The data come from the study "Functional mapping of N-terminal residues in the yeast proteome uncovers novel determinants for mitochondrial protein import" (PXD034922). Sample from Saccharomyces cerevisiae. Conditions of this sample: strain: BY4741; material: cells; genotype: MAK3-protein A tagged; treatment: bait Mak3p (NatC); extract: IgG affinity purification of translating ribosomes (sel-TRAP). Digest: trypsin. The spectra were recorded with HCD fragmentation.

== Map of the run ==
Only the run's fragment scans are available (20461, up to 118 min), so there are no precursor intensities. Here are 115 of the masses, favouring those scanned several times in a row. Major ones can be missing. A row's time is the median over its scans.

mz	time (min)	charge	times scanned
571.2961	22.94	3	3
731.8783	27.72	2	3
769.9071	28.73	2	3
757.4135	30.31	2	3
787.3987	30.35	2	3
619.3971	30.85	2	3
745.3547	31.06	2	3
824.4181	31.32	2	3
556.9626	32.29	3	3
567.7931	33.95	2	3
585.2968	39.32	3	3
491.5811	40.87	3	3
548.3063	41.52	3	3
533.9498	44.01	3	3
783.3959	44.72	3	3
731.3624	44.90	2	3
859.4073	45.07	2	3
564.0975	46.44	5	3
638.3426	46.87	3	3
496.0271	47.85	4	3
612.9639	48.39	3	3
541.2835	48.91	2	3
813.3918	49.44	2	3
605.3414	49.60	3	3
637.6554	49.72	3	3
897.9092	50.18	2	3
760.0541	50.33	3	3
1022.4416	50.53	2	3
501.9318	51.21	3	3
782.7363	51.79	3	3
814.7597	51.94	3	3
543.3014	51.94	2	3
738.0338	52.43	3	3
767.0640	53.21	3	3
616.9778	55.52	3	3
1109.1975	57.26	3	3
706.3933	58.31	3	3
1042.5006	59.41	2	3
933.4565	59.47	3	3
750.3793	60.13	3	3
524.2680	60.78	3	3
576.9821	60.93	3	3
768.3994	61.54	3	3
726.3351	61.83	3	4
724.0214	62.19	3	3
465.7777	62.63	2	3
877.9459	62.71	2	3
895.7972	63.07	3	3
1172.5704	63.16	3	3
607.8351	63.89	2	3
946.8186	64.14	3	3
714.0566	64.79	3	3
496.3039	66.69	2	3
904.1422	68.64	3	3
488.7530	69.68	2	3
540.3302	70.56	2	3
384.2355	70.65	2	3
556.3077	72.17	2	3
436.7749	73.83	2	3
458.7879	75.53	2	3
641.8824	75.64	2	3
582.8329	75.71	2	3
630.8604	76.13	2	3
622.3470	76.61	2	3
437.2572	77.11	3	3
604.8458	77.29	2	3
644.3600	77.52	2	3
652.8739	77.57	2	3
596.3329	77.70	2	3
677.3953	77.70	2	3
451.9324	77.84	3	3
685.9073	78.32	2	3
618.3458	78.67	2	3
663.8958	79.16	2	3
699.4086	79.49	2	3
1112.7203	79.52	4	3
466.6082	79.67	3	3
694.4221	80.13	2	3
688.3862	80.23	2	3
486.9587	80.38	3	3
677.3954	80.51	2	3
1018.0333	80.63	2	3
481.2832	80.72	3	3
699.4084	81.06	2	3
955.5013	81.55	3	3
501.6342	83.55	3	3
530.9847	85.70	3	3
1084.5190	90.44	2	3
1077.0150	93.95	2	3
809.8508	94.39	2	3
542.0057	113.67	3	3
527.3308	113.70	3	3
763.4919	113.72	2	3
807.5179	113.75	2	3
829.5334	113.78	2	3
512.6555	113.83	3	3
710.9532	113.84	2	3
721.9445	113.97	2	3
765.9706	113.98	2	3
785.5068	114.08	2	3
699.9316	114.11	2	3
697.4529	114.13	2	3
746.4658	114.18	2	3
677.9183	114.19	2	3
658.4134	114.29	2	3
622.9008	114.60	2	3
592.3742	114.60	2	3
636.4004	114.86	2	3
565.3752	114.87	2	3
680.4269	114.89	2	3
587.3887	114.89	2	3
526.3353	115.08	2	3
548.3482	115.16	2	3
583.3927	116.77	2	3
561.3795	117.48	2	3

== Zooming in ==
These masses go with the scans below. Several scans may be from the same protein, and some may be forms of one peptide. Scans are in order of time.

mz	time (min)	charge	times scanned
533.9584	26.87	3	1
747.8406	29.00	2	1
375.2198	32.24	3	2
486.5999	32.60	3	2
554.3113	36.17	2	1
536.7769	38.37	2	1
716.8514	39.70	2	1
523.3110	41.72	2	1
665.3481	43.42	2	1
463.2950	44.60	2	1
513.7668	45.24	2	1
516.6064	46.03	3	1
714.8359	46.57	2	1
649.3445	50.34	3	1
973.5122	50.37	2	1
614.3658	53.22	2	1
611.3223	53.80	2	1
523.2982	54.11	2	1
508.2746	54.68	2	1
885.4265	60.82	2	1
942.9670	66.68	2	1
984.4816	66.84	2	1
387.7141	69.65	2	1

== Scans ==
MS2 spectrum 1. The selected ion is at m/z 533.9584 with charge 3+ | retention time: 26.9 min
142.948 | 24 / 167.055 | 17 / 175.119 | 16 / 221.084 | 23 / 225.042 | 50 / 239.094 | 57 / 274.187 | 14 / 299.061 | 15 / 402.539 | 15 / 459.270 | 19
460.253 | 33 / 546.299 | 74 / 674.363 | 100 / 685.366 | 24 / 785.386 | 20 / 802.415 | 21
Assignments:
175.119	y1
274.187	y2
459.270	y4
460.253	b4
546.299	y5
674.363	y6
685.366	b6
785.386	y7-NH3
802.415	y7
Peptide: KPSFPQLQQSANVR (confident)

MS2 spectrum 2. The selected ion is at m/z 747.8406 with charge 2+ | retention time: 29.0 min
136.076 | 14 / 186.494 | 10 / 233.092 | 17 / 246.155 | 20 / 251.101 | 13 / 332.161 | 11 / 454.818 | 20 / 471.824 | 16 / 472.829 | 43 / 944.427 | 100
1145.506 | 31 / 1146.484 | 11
Assignments:
136.076	imm(Y)
233.092	b2-H2O
246.155	y2
251.101	b2
332.161	b3-H2O
944.427	y8
1145.506	y10
Peptide: YSVSNPVEEEDAR (probable)

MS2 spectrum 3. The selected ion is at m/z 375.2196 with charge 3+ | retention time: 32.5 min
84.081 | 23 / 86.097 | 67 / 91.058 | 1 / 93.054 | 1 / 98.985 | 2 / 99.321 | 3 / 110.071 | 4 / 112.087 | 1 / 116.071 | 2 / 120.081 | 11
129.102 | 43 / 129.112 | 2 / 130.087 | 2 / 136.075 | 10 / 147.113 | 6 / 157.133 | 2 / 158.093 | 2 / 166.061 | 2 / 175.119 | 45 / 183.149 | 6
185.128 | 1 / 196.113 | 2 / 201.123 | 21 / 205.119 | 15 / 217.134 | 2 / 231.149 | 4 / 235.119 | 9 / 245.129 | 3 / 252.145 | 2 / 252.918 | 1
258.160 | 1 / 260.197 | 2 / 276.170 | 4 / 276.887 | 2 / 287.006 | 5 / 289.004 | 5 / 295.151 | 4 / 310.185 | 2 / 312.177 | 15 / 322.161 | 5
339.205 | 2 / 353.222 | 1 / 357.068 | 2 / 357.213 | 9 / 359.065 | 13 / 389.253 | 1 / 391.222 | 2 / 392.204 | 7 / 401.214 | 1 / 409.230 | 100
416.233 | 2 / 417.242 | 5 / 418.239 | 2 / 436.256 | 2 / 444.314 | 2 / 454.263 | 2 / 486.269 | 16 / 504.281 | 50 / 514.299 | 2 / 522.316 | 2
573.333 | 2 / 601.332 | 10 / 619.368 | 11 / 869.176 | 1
Assignments: no assignments
Peptide: no confident match

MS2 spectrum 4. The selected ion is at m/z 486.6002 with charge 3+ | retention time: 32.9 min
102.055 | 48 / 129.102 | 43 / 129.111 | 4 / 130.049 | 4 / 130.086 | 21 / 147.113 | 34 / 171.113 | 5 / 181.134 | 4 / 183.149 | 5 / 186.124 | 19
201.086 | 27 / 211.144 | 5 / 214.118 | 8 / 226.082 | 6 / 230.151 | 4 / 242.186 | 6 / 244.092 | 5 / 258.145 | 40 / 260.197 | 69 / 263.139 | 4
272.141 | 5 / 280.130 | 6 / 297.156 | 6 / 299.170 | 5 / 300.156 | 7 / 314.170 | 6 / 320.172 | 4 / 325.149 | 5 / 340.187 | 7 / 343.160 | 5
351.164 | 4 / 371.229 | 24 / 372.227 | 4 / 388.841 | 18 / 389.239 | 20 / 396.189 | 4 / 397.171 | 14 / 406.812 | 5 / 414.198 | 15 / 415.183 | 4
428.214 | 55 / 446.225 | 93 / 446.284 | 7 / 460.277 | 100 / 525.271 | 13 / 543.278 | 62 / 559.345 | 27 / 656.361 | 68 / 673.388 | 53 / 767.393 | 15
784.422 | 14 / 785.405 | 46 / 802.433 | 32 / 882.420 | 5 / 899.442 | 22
Assignments:
102.055	imm(E)
129.102	y1-H2O
130.086	y1-NH3
147.113	y1
171.113	VA internal
183.149	PL-CO internal
186.124	NV-CO internal
201.086	AE internal
211.144	PL internal
214.118	NV internal
226.082	EN-H2O internal
230.151	b2
242.186	y2-H2O
244.092	EN internal
260.197	y2
263.139	b5-H2O++
272.141	b5++
300.156	VAE internal
314.170	AEL internal
320.172	b6-NH3++
325.149	ENV-H2O internal
340.187	PLE internal
343.160	ENV internal
371.229	y3-H2O
389.239	y3
414.198	ENVA internal
415.183	TESP internal
428.214	b4-H2O
446.225	b4
460.277	y4
525.271	b5-H2O
543.278	b5
559.345	y5
656.361	b6
673.388	y6
767.393	b7-H2O
784.422	y7-H2O
785.405	b7
802.433	y7
882.420	b8-NH3
899.442	b8
Peptide: KTESPLENVAELK (confident)

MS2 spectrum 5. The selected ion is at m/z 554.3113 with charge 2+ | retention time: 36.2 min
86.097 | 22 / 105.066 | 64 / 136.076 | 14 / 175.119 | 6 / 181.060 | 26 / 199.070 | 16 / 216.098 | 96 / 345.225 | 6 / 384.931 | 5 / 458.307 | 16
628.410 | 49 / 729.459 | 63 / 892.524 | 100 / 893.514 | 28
Assignments:
86.097	imm(L/I)
136.076	imm(Y)
175.119	y1
199.070	b2-NH3
216.098	b2
345.225	y3
458.307	y4
628.410	y6
729.459	y7
892.524	y8
Peptide: SQYTGLLVAR (confident)

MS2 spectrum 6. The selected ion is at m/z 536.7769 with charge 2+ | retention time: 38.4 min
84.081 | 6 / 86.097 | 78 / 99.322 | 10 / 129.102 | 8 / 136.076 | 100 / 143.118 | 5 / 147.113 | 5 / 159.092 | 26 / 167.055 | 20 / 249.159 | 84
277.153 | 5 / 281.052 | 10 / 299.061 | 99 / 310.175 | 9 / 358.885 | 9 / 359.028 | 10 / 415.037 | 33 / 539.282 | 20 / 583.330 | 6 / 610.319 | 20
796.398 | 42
Assignments:
84.081	imm(K-NH3)
86.097	imm(L/I)
129.102	y1-H2O
136.076	imm(Y)
147.113	y1
159.092	imm(W)
249.159	a2
277.153	b2
310.175	y2
539.282	y5
610.319	y6
796.398	y7
Peptide: YIWATGAYK (confident)

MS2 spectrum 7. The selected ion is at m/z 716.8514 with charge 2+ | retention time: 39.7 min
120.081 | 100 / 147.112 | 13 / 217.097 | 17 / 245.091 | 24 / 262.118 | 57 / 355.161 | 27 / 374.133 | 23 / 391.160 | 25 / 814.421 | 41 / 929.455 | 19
Assignments:
120.081	imm(F)
147.112	y1
245.091	b2-NH3
262.118	b2
355.161	PEQ internal
374.133	b3-NH3
391.160	b3
814.421	y7
929.455	y8
Peptide: FNELDVPEQVDK (probable)

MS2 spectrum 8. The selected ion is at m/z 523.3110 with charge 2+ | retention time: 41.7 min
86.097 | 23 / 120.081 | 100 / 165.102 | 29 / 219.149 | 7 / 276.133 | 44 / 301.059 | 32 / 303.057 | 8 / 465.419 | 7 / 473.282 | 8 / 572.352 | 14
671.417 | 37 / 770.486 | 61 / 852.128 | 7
Assignments:
86.097	imm(L/I)
120.081	imm(F)
276.133	b2
473.282	y4
572.352	y5
671.417	y6
770.486	y7
Peptide: FQVVVLNAR (confident)

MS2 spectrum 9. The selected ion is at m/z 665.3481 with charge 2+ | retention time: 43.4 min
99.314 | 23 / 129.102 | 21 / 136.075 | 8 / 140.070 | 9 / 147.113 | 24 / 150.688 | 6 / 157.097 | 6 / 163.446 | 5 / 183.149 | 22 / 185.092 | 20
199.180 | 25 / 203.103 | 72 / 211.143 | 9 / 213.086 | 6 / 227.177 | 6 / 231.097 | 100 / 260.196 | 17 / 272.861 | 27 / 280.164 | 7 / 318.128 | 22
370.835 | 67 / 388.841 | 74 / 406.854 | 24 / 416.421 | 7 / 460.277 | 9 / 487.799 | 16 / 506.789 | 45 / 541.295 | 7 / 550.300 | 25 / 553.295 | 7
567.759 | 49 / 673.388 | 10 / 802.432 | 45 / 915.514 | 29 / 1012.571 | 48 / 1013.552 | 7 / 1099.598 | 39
Against scan 4, the neutral mass is about 128.10 Da lighter. Shared peaks include that scan's y1, y2, y4, y6 and y7. Moved by the same mass: that scan's b4 to 318.128 (b3 here).
Assignments:
129.102	y1-H2O
147.113	y1
157.097	SP-CO internal
183.149	PL-CO internal
185.092	SP internal
203.103	a2
211.143	PL internal
213.086	b2-H2O
231.097	b2
260.196	y2
318.128	b3
460.277	y4
506.789	y9++
541.295	y10-H2O++
550.300	y10++
553.295	PLENV internal
673.388	y6
802.432	y7
915.514	y8
1012.571	y9
1099.598	y10
Peptide: TESPLENVAELK (confident)

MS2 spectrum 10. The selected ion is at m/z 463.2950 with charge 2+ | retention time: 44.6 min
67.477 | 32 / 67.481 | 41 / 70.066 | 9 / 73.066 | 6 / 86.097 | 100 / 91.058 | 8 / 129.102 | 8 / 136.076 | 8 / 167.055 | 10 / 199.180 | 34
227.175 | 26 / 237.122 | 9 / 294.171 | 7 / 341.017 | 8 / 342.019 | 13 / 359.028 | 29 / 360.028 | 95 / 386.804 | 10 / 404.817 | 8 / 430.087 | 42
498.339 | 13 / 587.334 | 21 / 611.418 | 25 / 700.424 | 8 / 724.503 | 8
Assignments:
70.066	imm(P)
86.097	imm(L/I)
498.339	y4
611.418	y5
724.503	y6
Peptide: NSLILLPR (probable)

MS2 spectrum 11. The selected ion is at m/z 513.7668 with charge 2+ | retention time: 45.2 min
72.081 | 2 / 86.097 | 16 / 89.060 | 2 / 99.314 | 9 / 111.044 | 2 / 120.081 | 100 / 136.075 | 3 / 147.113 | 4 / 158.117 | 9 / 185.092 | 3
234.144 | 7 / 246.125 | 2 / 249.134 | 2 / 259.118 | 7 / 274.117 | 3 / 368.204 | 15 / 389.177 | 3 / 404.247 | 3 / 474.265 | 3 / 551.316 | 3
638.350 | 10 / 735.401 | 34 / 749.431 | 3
Assignments:
86.097	imm(L/I)
120.081	imm(F)
147.113	y1
185.092	PS internal
234.144	y2
274.117	b3-H2O
368.204	y7++
389.177	b4
404.247	y4
551.316	y5
638.350	y6
735.401	y7
Peptide: GSFPSFGLSK (confident)

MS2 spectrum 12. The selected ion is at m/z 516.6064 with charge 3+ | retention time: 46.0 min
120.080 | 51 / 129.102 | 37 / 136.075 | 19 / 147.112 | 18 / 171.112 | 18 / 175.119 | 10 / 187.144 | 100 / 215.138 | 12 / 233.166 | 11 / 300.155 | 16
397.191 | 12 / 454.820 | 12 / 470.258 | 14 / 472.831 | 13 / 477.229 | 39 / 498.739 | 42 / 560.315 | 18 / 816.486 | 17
Assignments:
120.080	imm(F)
129.102	y1-H2O
147.112	y1
171.112	b2
300.155	b3
470.258	b5
477.229	y4
Peptide: VAEVAVQNFITNDK (probable)

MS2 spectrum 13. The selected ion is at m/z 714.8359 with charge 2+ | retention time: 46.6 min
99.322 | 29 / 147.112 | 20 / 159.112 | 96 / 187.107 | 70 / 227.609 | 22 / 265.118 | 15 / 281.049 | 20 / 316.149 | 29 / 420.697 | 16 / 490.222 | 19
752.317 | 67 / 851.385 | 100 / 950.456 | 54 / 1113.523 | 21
Assignments:
159.112	a2
187.107	b2
316.149	b3
490.222	y4
752.317	y6
851.385	y7
950.456	y8
1113.523	y9
Peptide: SVEYVVFDEADR (confident)

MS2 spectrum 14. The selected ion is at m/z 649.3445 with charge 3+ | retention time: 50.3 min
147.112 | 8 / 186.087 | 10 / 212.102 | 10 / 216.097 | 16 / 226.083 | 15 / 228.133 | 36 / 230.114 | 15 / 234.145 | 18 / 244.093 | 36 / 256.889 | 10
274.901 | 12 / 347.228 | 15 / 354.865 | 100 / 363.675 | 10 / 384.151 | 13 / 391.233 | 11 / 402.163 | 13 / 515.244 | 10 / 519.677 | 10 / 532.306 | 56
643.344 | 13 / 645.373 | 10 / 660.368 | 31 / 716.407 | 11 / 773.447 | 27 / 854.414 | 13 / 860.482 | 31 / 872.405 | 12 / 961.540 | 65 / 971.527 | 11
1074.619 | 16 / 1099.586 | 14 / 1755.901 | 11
Assignments:
147.112	y1
186.087	QG internal
212.102	QT-H2O internal
216.097	a2
226.083	b2-H2O
230.114	QT internal
234.145	y2
244.093	b2
347.228	y3
384.151	b4-H2O
402.163	b4
515.244	b5
532.306	y5
643.344	p-H2O+++
660.368	y6
716.407	y13++
773.447	y7
854.414	b8-H2O
860.482	y8
872.405	b8
961.540	y9
1074.619	y10
Peptide: NESALQTQITSLQGQISK (confident)

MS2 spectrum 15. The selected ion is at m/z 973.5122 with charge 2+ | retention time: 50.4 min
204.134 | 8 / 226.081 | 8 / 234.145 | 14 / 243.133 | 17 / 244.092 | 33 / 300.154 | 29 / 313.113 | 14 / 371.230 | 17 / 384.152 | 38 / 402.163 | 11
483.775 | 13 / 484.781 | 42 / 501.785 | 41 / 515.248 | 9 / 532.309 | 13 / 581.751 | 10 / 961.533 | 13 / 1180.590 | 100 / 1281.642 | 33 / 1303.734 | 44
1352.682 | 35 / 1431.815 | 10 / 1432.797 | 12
Same neutral mass as scan 14, in a different charge state and at about the same time. Shared peaks include that scan's b2, b4, b5, y2, y5 and y9.
Assignments:
226.081	b2-H2O
234.145	y2
244.092	b2
313.113	b3-H2O
384.152	b4-H2O
402.163	b4
515.248	b5
532.309	y5
961.533	y9
1303.734	y12
Peptide: NESALQTQITSLQGQISK (probable)

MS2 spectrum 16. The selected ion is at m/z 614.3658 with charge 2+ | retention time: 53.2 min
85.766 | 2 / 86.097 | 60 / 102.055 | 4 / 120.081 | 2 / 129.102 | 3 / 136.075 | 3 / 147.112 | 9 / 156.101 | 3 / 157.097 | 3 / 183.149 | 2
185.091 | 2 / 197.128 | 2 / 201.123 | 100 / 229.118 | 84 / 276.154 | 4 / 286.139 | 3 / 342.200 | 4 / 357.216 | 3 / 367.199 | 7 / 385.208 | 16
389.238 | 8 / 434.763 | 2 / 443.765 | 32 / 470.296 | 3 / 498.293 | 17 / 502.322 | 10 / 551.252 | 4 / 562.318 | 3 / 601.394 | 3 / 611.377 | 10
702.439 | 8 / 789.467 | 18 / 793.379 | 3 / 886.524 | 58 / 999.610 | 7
Assignments:
86.097	imm(L/I)
102.055	imm(E)
129.102	y1-H2O
147.112	y1
157.097	PS-CO internal
185.091	PS internal
201.123	a2
229.118	b2
276.154	y2
286.139	PST internal
342.200	b3
385.208	PSTV internal
389.238	y3
434.763	y8-H2O++
443.765	y8++
498.293	PSTVI internal
502.322	y4
601.394	y5
611.377	PSTVII internal
702.439	y6
789.467	y7
886.524	y8
999.610	y9
Peptide: DILPSTVIIEK (confident)

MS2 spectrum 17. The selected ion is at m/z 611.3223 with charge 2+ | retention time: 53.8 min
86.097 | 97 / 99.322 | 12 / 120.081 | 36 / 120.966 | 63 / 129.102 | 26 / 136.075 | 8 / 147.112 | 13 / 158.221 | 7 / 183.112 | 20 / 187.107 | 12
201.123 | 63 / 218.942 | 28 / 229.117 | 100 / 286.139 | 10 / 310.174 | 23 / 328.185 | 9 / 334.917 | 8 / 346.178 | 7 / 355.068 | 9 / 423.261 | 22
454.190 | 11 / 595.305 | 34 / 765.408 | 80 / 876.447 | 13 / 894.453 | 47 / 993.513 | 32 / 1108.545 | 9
Assignments:
86.097	imm(L/I)
129.102	y1-H2O
136.075	imm(Y)
147.112	y1
201.123	a2
229.117	b2
286.139	VEG internal
310.174	y2
328.185	b3
423.261	y3
595.305	y5
765.408	y7
876.447	y8-H2O
894.453	y8
993.513	y9
1108.545	y10
Peptide: LDVEGLGDLYK (confident)

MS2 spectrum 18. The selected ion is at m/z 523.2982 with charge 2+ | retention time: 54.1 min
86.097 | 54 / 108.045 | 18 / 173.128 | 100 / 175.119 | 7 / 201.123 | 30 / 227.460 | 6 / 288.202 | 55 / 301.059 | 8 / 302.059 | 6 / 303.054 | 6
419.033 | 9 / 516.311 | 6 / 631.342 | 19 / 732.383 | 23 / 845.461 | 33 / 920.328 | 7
Assignments:
86.097	imm(L/I)
173.128	a2
175.119	y1
201.123	b2
288.202	y2
516.311	y4
631.342	y5
732.383	y6
845.461	y7
Peptide: SILTDLDIR (confident)

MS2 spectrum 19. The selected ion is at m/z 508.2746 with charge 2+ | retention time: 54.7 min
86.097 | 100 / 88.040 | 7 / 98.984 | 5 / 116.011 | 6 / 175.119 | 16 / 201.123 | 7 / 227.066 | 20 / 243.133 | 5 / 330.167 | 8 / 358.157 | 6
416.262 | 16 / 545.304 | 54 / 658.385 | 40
Assignments:
86.097	imm(L/I)
88.040	imm(D)
175.119	y1
227.066	b2-H2O
243.133	IE internal
330.167	a3
358.157	b3
416.262	y3
545.304	y4
658.385	y5
Peptide: [+42.0106]-SDLIELQR (confident)

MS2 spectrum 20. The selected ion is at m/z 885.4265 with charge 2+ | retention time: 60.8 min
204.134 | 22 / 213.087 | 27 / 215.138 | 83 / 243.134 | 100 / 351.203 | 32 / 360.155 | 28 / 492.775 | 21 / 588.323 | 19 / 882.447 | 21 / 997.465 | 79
Assignments:
204.134	y2
215.138	a2
243.134	b2
351.203	y3
882.447	y8
997.465	y9
Peptide: EIISSGWDAQNAFFGK (probable)

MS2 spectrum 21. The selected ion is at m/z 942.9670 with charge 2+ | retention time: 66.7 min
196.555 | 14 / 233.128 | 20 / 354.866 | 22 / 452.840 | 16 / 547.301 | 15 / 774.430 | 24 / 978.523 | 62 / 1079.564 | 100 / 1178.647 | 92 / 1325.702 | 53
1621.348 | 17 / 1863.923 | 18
Assignments:
547.301	y5
774.430	y8
978.523	y10
1079.564	y11
1178.647	y12
1325.702	y13
Peptide: SSEGAQFVTGFGGIGAMLR (probable)

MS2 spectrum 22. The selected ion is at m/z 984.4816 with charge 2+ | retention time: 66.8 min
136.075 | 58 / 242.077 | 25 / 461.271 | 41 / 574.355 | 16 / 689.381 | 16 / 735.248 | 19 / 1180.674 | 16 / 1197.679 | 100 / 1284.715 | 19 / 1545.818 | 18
Assignments:
136.075	imm(Y)
242.077	b3-H2O
461.271	y4
574.355	y5
689.381	y6
1197.679	y11
1284.715	y12
1545.818	y15
Peptide: DSGYSSSSPGQLLDILNSK (probable)

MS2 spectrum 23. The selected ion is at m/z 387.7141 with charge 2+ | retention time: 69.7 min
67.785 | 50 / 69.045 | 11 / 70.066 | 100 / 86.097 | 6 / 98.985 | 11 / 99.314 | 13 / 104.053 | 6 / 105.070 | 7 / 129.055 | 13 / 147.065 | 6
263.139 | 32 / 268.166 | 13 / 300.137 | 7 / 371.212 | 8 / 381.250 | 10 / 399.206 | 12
Assignments:
70.066	imm(P)
86.097	imm(L/I)
104.053	imm(M)
263.139	y2
268.166	PAV internal
300.137	b3
371.212	a4
381.250	PAVL internal
399.206	b4
Peptide: MPAVLPF (probable)

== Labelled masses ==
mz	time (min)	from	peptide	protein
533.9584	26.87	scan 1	KPSFPQLQQSANVR	SVL3
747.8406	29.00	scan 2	YSVSNPVEEEDAR	SEC1
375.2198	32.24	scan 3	unlabelled	-
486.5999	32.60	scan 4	KTESPLENVAELK	DEF1
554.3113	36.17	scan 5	SQYTGLLVAR	TIM44
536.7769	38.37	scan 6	YIWATGAYK	TOR1
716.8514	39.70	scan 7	FNELDVPEQVDK	TOR1
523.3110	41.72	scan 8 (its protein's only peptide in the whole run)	FQVVVLNAR	EEB1 (rests on one peptide)
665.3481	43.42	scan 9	TESPLENVAELK	DEF1
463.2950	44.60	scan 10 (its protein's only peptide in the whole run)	NSLILLPR	SET1 (rests on one peptide)
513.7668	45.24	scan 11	GSFPSFGLSK	DBP10
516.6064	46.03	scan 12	VAEVAVQNFITNDK	SUP45
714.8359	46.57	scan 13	SVEYVVFDEADR	DBP10
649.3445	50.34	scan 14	NESALQTQITSLQGQISK	SVL3
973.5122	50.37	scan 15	NESALQTQITSLQGQISK	SVL3
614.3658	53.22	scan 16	DILPSTVIIEK	EFG1
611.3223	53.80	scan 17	LDVEGLGDLYK	DBP10
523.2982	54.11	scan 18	SILTDLDIR	SVL3
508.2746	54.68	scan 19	[+42.0106]-SDLIELQR	SEC1
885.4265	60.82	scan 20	EIISSGWDAQNAFFGK	DBP10
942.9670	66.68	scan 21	SSEGAQFVTGFGGIGAMLR	SUP45
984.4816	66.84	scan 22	DSGYSSSSPGQLLDILNSK	DCP2
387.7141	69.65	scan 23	MPAVLPF	NHP2

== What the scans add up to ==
- Scans 1, 14, 15 and 18: 3 peptides of Styryl dye vacuolar localization protein 3 (SVL3, Q03088). These scans cover residues 137-145, 368-385 and 549-562 of its 825 residues.
- Scans 2 and 19: 2 peptides of Protein transport protein SEC1 (SEC1, P30619). These scans cover residues 2-9 and 190-202 of its 724 residues.
- Scans 4 and 9: 2 peptides of RNA polymerase II degradation factor 1 (DEF1, P35732). These scans cover residues 257-269 of its 738 residues.
- Scans 6 and 7: 2 peptides of Serine/threonine-protein kinase TOR1 (TOR1, P35169). These scans cover residues 1653-1661 and 2437-2448 of its 2470 residues.
- Scans 11, 13, 17 and 20: 4 peptides of ATP-dependent RNA helicase DBP10 (DBP10, Q12389). These scans cover residues 137-146, 281-292, 601-611 and 651-666 of its 995 residues.
- Scans 12 and 21: 2 peptides of Eukaryotic peptide chain release factor subunit 1 (SUP45, P12385). These scans cover residues 202-215 and 391-409 of its 437 residues.